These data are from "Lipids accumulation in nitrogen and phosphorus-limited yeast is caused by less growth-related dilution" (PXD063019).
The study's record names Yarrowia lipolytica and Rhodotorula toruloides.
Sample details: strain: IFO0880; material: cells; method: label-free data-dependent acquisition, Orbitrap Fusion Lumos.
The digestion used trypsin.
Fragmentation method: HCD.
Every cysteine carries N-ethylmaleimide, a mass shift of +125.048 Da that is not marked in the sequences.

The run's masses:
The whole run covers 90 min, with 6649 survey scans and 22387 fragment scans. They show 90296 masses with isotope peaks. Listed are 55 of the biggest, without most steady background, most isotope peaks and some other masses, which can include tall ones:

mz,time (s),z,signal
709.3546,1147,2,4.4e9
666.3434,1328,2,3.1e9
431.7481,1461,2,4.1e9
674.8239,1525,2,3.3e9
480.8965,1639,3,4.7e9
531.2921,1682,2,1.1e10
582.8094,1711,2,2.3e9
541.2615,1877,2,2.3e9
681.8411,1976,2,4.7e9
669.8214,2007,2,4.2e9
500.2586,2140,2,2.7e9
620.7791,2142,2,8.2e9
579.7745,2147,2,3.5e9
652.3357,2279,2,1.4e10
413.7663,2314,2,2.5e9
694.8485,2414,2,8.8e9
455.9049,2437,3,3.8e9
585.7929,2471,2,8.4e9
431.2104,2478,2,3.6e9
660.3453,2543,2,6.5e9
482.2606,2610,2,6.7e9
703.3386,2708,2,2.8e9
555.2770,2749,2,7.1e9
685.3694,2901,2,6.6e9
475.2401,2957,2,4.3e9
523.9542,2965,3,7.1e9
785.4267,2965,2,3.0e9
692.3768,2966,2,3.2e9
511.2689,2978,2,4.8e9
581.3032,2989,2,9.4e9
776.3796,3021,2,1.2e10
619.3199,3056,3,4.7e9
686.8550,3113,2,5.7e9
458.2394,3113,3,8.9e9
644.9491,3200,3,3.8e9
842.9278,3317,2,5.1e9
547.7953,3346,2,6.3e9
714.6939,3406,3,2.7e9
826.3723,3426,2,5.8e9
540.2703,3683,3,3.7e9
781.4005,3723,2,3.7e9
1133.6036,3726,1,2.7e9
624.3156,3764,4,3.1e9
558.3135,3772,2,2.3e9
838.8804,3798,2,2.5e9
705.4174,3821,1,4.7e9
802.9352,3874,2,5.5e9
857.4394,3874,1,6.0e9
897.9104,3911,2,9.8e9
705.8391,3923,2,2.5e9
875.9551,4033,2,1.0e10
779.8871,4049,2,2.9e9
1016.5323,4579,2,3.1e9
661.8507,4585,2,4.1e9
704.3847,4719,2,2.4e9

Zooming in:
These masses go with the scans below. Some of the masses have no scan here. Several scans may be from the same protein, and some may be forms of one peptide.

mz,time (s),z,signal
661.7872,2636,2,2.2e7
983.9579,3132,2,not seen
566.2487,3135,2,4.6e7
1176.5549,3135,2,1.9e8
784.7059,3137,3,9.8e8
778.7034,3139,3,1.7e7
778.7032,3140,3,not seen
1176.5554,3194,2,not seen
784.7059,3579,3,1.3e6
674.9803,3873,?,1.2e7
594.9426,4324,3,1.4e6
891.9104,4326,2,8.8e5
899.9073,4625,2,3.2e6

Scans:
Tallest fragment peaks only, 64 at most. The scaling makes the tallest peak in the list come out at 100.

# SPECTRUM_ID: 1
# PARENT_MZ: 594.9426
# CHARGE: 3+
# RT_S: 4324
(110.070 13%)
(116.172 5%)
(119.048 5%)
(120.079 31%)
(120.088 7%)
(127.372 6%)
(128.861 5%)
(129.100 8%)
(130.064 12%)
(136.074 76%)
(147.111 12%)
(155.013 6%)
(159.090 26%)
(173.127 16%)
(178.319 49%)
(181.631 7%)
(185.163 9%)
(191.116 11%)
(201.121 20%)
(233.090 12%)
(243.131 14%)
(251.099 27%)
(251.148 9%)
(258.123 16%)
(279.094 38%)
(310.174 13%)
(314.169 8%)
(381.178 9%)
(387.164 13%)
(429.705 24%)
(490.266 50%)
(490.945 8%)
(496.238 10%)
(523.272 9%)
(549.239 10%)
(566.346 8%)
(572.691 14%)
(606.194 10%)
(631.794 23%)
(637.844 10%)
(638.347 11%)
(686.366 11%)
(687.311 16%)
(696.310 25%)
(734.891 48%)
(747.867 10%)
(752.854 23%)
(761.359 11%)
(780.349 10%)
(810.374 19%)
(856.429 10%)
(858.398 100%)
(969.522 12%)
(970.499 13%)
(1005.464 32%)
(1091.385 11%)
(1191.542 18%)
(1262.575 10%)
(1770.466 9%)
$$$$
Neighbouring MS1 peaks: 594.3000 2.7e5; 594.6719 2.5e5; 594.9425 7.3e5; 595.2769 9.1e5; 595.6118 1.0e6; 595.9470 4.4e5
Assignment: YDLEAWFPHQGEYK
Posterior probability: 99%
Not ruled out: nothing close
Fragment matches: y1 at 147.111, y2 at 310.174, y4 at 496.238, y6 at 761.359, y6 2+ at 381.178, y7 at 858.398, y7 2+ at 429.705, y8 at 1005.464, y9 at 1191.542, y10 at 1262.575, y10 2+ at 631.794, y11 2+ at 696.310, y12 2+ at 752.854, y13 2+ at 810.374, b2 at 279.094, y1-H2O at 129.100, y11-H2O 2+ at 687.311, a2 at 251.099, internal LE at 243.131, internal AW at 258.123, internal LEA at 314.169, internal EAW at 387.164, internal PHQGE at 549.239, immonium H at 110.070, immonium F at 120.079, immonium Y at 136.074, immonium W at 159.090

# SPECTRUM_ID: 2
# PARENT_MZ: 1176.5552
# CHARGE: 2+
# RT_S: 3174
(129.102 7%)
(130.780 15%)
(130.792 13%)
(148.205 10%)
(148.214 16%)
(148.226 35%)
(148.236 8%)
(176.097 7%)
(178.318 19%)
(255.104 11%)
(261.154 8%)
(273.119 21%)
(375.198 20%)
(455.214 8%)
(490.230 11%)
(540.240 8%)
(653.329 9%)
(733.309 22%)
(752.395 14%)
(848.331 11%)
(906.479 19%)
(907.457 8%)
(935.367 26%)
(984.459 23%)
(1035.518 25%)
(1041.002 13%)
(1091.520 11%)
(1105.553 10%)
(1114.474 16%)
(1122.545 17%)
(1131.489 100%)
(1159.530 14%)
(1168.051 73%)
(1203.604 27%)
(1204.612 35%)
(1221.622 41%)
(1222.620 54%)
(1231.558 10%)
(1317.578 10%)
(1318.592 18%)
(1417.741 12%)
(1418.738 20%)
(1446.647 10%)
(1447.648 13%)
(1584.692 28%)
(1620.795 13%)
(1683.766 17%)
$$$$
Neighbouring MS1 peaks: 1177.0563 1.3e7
Assignment: GNTIGNIVHESVPVSDNEDNNK
Posterior probability: 99%
Not ruled out: nothing close
Fragment matches: y2 at 261.154, y3 at 375.198, y4 at 490.230, y6 at 733.309, y7 at 848.331, y8 at 935.367, y10 at 1131.489, y12 at 1317.578, y13 at 1446.647, b3 at 273.119, b9 at 906.479, b10 at 1035.518, b11 at 1122.545, b12 at 1221.622, b14 at 1417.741, y1-H2O at 129.102, y10-NH3 at 1114.474, b3-H2O at 255.104, b6-NH3 at 540.240, b7-NH3 at 653.329, b8-NH3 at 752.395, b12-H2O at 1203.604, precursor-NH3 2+ at 1168.051, b12-H2O iso1 at 1204.612, b12 iso1 at 1222.620, b14 iso1 at 1418.738, y13 iso1 at 1447.648

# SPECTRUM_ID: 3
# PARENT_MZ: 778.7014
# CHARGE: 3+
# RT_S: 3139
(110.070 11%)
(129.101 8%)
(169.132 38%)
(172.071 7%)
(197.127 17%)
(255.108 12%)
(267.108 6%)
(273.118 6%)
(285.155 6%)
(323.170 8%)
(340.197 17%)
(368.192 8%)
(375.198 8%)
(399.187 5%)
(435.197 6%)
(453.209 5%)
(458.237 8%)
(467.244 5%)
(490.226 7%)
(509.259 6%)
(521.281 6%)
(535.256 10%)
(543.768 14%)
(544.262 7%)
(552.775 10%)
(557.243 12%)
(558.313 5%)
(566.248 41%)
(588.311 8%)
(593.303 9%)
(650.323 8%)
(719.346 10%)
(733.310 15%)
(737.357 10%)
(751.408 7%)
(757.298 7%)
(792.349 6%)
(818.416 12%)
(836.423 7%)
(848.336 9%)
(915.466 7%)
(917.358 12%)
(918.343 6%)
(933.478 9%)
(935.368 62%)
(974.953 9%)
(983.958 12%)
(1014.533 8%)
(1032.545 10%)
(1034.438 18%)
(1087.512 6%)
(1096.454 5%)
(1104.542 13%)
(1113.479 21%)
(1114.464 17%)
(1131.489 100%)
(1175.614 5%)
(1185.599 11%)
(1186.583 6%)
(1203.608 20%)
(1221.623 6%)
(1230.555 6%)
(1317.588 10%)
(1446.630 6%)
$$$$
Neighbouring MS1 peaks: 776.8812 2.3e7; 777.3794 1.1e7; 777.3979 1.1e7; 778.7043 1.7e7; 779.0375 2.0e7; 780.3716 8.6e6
Assignment: GNT[Dehydrated]IGNIVHESVPVSDNEDNNK
Posterior probability: 40%
Not ruled out: nothing close
Fragment matches: y3 at 375.198, y4 at 490.226, y6 at 733.310, y7 at 848.336, y8 at 935.368, y9 at 1034.438, y10 at 1131.489, y10 2+ at 566.248, y11 at 1230.555, y12 at 1317.588, y13 at 1446.630, y14 2+ at 792.349, y18 2+ at 983.958, b2 at 172.071, b3 at 255.108, b4 at 368.192, b8 at 751.408, b10 2+ at 509.259, b11 at 1104.542, b11 2+ at 552.775, b12 at 1203.608, y1-H2O at 129.101, y8-H2O at 917.358, y8-NH3 at 918.343, y10-H2O at 1113.479, y10-NH3 at 1114.464, y10-H2O 2+ at 557.243, y18-H2O 2+ at 974.953, b11-NH3 at 1087.512, b11-H2O 2+ at 543.768, b11-NH3 2+ at 544.262, b12-H2O at 1185.599, b12-NH3 at 1186.583, b12-H2O 2+ at 593.303, a4 at 340.197, a12 at 1175.614, internal T[Dehydrated]I-CO at 169.132, internal T[Dehydrated]I at 197.127, internal HE at 267.108, internal IGN at 285.155, internal PVSD at 399.187, internal VHES at 453.209, immonium H at 110.070

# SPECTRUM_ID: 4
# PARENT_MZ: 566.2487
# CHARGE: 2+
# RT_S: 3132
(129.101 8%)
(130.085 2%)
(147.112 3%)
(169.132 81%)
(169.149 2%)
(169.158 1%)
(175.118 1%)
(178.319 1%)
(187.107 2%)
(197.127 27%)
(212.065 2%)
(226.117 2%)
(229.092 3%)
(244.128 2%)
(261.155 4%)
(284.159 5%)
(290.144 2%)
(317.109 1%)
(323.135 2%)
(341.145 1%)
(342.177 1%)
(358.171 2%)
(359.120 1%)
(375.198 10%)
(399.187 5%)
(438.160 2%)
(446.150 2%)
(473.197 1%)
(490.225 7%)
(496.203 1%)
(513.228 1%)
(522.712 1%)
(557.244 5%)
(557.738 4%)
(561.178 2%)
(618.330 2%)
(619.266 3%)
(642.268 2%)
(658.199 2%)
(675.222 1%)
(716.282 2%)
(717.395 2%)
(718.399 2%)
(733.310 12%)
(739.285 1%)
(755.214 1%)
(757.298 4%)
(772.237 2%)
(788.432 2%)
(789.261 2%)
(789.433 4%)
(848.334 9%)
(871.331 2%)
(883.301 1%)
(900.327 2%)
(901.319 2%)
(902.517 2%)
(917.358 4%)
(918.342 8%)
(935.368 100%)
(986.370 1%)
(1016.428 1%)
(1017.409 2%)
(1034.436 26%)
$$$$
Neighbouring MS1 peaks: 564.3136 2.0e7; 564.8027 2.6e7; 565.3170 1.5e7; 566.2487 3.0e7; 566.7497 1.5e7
Against scan 2, this peptide measures about 1220.61 Da lighter. The peaks in common include scan 2's y2, y3, y4, y6, y7 and y8. Shifted by that mass: scan 2's b14 to 197.127 (b2 here).
Assignment: PVSDNEDNNK
Posterior probability: 99%
Not ruled out: nothing close
Fragment matches: y1 at 147.112, y2 at 261.155, y3 at 375.198, y4 at 490.225, y5 at 619.266, y6 at 733.310, y7 at 848.334, y8 at 935.368, y9 at 1034.436, b2 at 197.127, b3 at 284.159, b4 at 399.187, b5 at 513.228, b6 at 642.268, b7 at 757.298, b8 at 871.331, y1-H2O at 129.101, y1-NH3 at 130.085, y2-NH3 at 244.128, y3-NH3 at 358.171, y4-NH3 at 473.197, y6-NH3 at 716.282, y8-H2O at 917.358, y8-NH3 at 918.342, y9-H2O at 1016.428, y9-NH3 at 1017.409, b5-NH3 at 496.203, b7-H2O at 739.285, a2 at 169.132, precursor-H2O 2+ at 557.244, precursor-NH3 2+ at 557.738, internal VS at 187.107, internal NN at 229.092, internal SDN at 317.109, internal DNE at 359.120, internal SDNE at 446.150

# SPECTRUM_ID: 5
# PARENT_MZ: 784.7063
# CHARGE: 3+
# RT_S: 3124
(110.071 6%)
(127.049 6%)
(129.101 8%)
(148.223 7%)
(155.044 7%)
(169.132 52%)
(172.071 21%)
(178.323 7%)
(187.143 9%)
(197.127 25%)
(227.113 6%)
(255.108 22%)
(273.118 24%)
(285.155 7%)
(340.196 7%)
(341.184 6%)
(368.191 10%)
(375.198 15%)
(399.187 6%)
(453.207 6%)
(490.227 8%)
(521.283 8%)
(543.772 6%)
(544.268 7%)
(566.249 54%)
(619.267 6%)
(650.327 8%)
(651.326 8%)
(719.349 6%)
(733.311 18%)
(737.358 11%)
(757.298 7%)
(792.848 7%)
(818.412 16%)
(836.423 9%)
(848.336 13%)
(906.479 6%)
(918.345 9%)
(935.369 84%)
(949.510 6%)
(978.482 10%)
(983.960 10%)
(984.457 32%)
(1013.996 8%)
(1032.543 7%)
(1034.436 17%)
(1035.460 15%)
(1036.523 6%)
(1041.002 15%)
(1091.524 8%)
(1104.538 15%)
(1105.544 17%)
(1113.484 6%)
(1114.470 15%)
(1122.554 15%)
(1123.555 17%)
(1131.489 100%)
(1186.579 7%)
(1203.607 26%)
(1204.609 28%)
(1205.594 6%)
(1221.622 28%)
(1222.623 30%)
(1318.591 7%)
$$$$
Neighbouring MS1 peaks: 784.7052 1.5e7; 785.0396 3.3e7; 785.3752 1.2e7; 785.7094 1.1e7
The same neutral mass as scan 2, at another charge. Recurring here: that scan's b11, b12, y3, y4, y6, y7, y8 and y10.
Assignment: GNTIGNIVHESVPVSDNEDNNK
Posterior probability: 99%
Not ruled out: nothing close
Fragment matches: y3 at 375.198, y4 at 490.227, y5 at 619.267, y6 at 733.311, y7 at 848.336, y8 at 935.369, y9 at 1034.436, y10 at 1131.489, y10 2+ at 566.249, y18 2+ at 983.960, b2 at 172.071, b3 at 273.118, b9 at 906.479, b11 at 1122.554, b12 at 1221.622, y1-H2O at 129.101, y8-NH3 at 918.345, y10-H2O at 1113.484, y10-NH3 at 1114.470, b2-NH3 at 155.044, b3-H2O at 255.108, b4-H2O at 368.191, b11-H2O at 1104.538, b12-H2O at 1203.607, b13-NH3 2+ at 651.326, internal VP-CO at 169.132, internal VP at 197.127, internal IGN at 285.155, internal PVSD at 399.187, internal VHES at 453.207, immonium H at 110.071, b11-H2O iso1 at 1105.544, b11 iso1 at 1123.555, b12-H2O iso1 at 1204.609, b12 iso1 at 1222.623

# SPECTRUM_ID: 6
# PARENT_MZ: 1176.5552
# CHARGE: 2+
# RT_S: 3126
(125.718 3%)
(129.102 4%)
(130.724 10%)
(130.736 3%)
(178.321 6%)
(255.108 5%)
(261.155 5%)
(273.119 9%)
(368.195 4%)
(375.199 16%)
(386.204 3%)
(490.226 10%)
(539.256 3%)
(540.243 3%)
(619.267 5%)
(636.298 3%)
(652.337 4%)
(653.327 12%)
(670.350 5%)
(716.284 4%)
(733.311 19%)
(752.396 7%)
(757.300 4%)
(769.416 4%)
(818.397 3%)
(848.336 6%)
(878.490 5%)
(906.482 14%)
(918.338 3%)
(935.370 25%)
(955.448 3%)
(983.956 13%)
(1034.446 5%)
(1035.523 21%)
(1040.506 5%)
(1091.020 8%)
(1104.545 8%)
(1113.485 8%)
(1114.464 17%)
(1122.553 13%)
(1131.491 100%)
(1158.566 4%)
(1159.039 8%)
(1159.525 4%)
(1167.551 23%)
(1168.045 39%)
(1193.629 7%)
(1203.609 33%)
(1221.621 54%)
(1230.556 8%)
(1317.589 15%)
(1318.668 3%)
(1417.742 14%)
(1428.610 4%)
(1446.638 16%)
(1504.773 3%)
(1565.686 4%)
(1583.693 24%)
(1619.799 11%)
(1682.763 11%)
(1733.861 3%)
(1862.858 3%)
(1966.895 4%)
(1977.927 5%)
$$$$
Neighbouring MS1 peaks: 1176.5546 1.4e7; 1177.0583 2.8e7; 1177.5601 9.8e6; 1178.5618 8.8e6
Same precursor as scan 2. Recurring here: that scan's y3, y4, y6, y7, y8, y10, y12 and y13.
Assignment: GNTIGNIVHESVPVSDNEDNNK
Posterior probability: 99%
Not ruled out: nothing close
Fragment matches: y2 at 261.155, y3 at 375.199, y4 at 490.226, y5 at 619.267, y6 at 733.311, y7 at 848.336, y8 at 935.370, y9 at 1034.446, y10 at 1131.491, y11 at 1230.556, y12 at 1317.589, y13 at 1446.638, y14 at 1583.693, y15 at 1682.763, y17 2+ at 955.448, y18 at 1966.895, y18 2+ at 983.956, y19 2+ at 1040.506, y20 2+ at 1091.020, b3 at 273.119, b4 at 386.204, b7 at 670.350, b8 at 769.416, b9 at 906.482, b10 at 1035.523, b11 at 1122.553, b12 at 1221.621, b13 at 1318.668, b14 at 1417.742, b15 at 1504.773, b16 at 1619.799, b17 at 1733.861, b19 at 1977.927, y1-H2O at 129.102, y6-NH3 at 716.284, y8-NH3 at 918.338, y10-H2O at 1113.485, y10-NH3 at 1114.464, y13-H2O at 1428.610, y14-H2O at 1565.686, b3-H2O at 255.108, b4-H2O at 368.195, b6-H2O at 539.256, b6-NH3 at 540.243, b7-H2O at 652.337, b7-NH3 at 653.327, b8-NH3 at 752.396, b11-H2O at 1104.545, b12-H2O at 1203.609, a12 at 1193.629, precursor-H2O 2+ at 1167.551, precursor-NH3 2+ at 1168.045

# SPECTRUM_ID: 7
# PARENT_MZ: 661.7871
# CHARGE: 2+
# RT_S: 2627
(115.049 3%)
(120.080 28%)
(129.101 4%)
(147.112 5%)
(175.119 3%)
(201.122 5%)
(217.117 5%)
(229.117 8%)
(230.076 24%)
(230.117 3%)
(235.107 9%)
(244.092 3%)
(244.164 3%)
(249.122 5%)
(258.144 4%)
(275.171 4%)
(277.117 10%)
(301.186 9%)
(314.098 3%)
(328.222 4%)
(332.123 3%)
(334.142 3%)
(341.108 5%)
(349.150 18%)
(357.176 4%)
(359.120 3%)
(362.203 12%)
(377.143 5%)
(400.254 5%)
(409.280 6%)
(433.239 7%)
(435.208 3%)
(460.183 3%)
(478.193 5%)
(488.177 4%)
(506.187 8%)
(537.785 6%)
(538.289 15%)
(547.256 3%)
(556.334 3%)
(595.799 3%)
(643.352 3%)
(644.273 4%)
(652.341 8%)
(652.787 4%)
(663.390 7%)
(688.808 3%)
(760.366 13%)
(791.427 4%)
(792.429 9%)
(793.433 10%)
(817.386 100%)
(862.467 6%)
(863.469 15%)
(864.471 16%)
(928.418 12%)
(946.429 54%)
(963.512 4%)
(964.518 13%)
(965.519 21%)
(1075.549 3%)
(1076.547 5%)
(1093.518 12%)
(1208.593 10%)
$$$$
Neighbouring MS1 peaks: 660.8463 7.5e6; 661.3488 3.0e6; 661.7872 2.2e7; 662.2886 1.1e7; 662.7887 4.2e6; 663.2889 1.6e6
Assignment: GGDFEGVCASQK
Posterior probability: 99%
Not ruled out: nothing close
Fragment matches: y1 at 147.112, y2 at 275.171, y3 at 362.203, y4 at 433.239, y6 at 760.366, y7 at 817.386, y8 at 946.429, y9 2+ at 547.256, b2 at 115.049, b3 at 230.076, b4 at 377.143, b5 at 506.187, y1-H2O at 129.101, y2-NH3 at 258.144, y8-H2O at 928.418, b5-H2O at 488.177, b7-H2O at 644.273, a4 at 349.150, a5 at 478.193, precursor-H2O 2+ at 652.787, internal FE-CO at 249.122, internal FE at 277.117, internal FEG at 334.142, immonium F at 120.080
Apparently also in the isolation window: LDQTAEYVVGPK, 2+, precursor 660.35. Ions: b2 at 229.117, y2 at 244.164, y3 at 301.186, b3 at 357.176, y4 at 400.254, y7 at 791.427, y8 at 862.467, y9 at 963.512

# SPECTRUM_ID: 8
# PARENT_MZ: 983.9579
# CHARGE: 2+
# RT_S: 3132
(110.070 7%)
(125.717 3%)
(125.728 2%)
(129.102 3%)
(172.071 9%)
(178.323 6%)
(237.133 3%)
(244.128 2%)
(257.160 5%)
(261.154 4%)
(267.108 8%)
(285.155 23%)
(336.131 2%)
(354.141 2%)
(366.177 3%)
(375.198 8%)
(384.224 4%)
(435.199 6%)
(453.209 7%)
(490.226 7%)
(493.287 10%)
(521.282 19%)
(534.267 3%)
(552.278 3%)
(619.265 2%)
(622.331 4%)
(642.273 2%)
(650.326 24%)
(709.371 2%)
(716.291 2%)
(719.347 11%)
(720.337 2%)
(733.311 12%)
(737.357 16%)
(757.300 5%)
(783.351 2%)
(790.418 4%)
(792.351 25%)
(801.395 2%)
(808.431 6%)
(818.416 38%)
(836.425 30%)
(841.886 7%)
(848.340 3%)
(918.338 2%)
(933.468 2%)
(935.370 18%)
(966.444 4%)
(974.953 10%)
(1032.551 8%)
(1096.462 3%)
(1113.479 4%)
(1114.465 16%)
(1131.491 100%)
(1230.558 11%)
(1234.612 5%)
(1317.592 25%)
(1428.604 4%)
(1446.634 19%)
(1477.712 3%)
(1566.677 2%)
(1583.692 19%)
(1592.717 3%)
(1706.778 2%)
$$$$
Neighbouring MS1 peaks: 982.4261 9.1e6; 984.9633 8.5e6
Compared with scan 2, the neutral mass is about 385.19 Da lighter. Shared peaks include scan 2's y3, y4, y6, y7, y8, y10, y12 and y13. Moved by the same mass: scan 2's b9 to 521.282 (b5 here), b10 to 650.326 (b6 here), b11 to 737.357 (b7 here), b12 to 836.425 (b8 here), b14 to 1032.551 (b10 here).
Assignment: GNIVHESVPVSDNEDNNK
Posterior probability: 99%
Not ruled out: nothing close
Fragment matches: y2 at 261.154, y3 at 375.198, y4 at 490.226, y5 at 619.265, y6 at 733.311, y7 at 848.340, y8 at 935.370, y10 at 1131.491, y11 at 1230.558, y12 at 1317.592, y13 at 1446.634, y14 at 1583.692, y14 2+ at 792.351, y15 2+ at 841.886, b2 at 172.071, b3 at 285.155, b4 at 384.224, b5 at 521.282, b6 at 650.326, b7 at 737.357, b8 at 836.425, b10 at 1032.551, b12 at 1234.612, b15 at 1592.717, y1-H2O at 129.102, y2-NH3 at 244.128, y6-NH3 at 716.291, y8-NH3 at 918.338, y10-H2O at 1113.479, y10-NH3 at 1114.465, y14-NH3 at 1566.677, y14-H2O 2+ at 783.351, b7-H2O at 719.347, b7-NH3 at 720.337, b8-H2O at 818.416, a3 at 257.160, a5 at 493.287, a6 at 622.331, a8 at 808.431, precursor-H2O 2+ at 974.953, internal VH at 237.133, internal HE at 267.108, internal HES-H2O at 336.131, internal HES at 354.141, internal VHE at 366.177, internal VHES at 453.209, internal PVSDNE at 642.273, immonium H at 110.070

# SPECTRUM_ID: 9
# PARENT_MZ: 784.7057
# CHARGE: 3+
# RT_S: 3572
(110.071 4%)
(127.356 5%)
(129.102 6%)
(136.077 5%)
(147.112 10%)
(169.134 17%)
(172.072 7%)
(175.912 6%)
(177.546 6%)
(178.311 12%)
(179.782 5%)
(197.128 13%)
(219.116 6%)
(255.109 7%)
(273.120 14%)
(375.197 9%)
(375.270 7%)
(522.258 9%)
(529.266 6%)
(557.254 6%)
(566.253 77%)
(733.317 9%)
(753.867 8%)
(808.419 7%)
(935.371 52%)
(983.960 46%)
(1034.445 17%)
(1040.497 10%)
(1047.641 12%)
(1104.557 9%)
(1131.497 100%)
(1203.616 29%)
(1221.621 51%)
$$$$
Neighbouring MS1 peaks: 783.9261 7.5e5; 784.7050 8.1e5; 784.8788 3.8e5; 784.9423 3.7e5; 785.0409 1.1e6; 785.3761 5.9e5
Same neutral mass as scan 2, in a different charge state, but 7 min later. Recurring here: that scan's b3, b12, y3, y6, y8 and y10.
Assignment: GNTIGNIVHESVPVSDNEDNNK
Posterior probability: 90%
Not ruled out: nothing close
Fragment matches: y1 at 147.112, y3 at 375.197, y6 at 733.317, y8 at 935.371, y9 at 1034.445, y10 at 1131.497, y10 2+ at 566.253, y18 2+ at 983.960, y19 2+ at 1040.497, b2 at 172.072, b3 at 273.120, b12 at 1221.621, y1-H2O at 129.102, y10-H2O 2+ at 557.254, b3-H2O at 255.109, b11-H2O at 1104.557, b12-H2O at 1203.616, internal VP-CO at 169.134, internal VP at 197.128, immonium H at 110.071

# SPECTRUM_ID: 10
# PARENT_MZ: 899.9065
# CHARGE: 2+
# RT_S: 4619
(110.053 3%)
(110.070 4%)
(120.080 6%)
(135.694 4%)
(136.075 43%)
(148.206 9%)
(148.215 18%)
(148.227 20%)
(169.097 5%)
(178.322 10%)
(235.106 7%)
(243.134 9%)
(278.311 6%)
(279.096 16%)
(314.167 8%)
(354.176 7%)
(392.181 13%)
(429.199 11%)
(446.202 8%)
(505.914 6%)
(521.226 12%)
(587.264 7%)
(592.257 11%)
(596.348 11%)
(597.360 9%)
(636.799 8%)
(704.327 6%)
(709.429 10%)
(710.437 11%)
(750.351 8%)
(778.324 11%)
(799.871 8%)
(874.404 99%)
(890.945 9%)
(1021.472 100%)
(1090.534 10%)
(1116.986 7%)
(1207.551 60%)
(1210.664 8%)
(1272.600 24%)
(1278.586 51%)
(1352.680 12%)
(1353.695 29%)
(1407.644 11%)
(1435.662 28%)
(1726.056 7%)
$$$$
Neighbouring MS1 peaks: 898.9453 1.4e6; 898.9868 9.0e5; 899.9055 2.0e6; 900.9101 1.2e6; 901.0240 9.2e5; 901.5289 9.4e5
Assignment: YDLEAWFPH[Oxidation]QGEYK
Posterior probability: 35%
Not ruled out: nothing close
Fragment matches: y7 at 874.404, y8 at 1021.472, y9 at 1207.551, y10 at 1278.586, y11 at 1407.644, y11 2+ at 704.327, b2 at 279.096, b3 at 392.181, b4 at 521.226, b5 at 592.257, y7-NH3 2+ at 429.199, internal LE at 243.134, immonium H at 110.070, immonium F at 120.080, immonium Y at 136.075

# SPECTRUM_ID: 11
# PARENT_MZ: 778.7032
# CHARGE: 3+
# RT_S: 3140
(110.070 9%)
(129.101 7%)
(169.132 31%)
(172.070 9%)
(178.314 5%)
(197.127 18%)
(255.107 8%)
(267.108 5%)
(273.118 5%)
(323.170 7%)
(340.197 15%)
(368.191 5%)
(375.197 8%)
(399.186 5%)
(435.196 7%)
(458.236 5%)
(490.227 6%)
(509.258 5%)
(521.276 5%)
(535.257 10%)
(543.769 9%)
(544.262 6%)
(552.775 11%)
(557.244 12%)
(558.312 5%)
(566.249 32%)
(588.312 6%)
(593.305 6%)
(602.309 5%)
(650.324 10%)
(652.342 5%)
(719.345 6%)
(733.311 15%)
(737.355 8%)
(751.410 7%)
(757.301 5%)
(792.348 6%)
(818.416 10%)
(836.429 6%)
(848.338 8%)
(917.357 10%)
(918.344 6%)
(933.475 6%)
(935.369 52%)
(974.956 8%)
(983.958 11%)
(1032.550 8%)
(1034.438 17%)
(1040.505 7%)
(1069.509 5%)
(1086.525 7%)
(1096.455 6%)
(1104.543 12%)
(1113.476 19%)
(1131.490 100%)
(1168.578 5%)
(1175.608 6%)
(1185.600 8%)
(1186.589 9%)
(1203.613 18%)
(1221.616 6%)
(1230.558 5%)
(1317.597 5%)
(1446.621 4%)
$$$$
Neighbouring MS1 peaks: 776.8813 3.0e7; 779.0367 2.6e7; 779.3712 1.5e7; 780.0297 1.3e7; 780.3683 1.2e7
Against scan 9, the neutral mass is about 18.01 Da lighter. Shared peaks include scan 9's y3, y6, y8, y9, y10, y10 2+, y18 2+ and y19 2+. Shifted by that mass: that scan's b3 to 255.107, b12 to 1203.613.
Assignment: GNT[Dehydrated]IGNIVHESVPVSDNEDNNK
Posterior probability: 70%
Not ruled out: nothing close
Fragment matches: y3 at 375.197, y4 at 490.227, y6 at 733.311, y7 at 848.338, y8 at 935.369, y9 at 1034.438, y10 at 1131.490, y10 2+ at 566.249, y11 at 1230.558, y12 at 1317.597, y13 at 1446.621, y14 2+ at 792.348, y18 2+ at 983.958, y19 2+ at 1040.505, b2 at 172.070, b3 at 255.107, b4 at 368.191, b7 at 652.342, b8 at 751.410, b10 2+ at 509.258, b11 at 1104.543, b11 2+ at 552.775, b12 at 1203.613, b12 2+ at 602.309, y1-H2O at 129.101, y8-H2O at 917.357, y8-NH3 at 918.344, y10-H2O at 1113.476, y10-H2O 2+ at 557.244, y18-H2O 2+ at 974.956, b11-H2O at 1086.525, b11-H2O 2+ at 543.769, b11-NH3 2+ at 544.262, b12-H2O at 1185.600, b12-NH3 at 1186.589, b12-H2O 2+ at 593.305, a4 at 340.197, internal T[Dehydrated]I-CO at 169.132, internal T[Dehydrated]I at 197.127, internal HE at 267.108, internal PVSD at 399.186, immonium H at 110.070

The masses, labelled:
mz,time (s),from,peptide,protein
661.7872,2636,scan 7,GGDFEGVCASQK,serine--tRNA ligase (A0A061B197)
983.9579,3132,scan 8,GNIVHESVPVSDNEDNNK,serine--tRNA ligase (A0A061B197)
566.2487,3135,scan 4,PVSDNEDNNK,serine--tRNA ligase (A0A061B197)
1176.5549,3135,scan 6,GNTIGNIVHESVPVSDNEDNNK,serine--tRNA ligase (A0A061B197)
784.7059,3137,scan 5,GNTIGNIVHESVPVSDNEDNNK,serine--tRNA ligase (A0A061B197)
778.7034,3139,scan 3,GNT[Dehydrated]IGNIVHESVPVSDNEDNNK (only a guess),"serine--tRNA ligase (A0A061B197), if the peptide is right"
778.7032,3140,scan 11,GNT[Dehydrated]IGNIVHESVPVSDNEDNNK (uncertain),"serine--tRNA ligase (A0A061B197), if the peptide is right"
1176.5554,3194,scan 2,GNTIGNIVHESVPVSDNEDNNK,serine--tRNA ligase (A0A061B197)
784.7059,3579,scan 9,GNTIGNIVHESVPVSDNEDNNK,serine--tRNA ligase (A0A061B197)
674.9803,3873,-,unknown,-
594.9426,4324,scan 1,YDLEAWFPHQGEYK,serine--tRNA ligase (A0A061B197)
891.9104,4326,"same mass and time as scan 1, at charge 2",YDLEAWFPHQGEYK,serine--tRNA ligase (A0A061B197)
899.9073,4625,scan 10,YDLEAWFPH[Oxidation]QGEYK (only a guess),"serine--tRNA ligase (A0A061B197), if the peptide is right"

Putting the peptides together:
- Scans 1, 2, 4, 5, 6, 7, 8 and 9: 5 peptides of serine--tRNA ligase (RHTO0S_05e07316g, A0A061B197). These scans cover residues 13-24, 116-137 and 369-382 of its 477 residues. Scans 3, 10 and 11 may belong here too.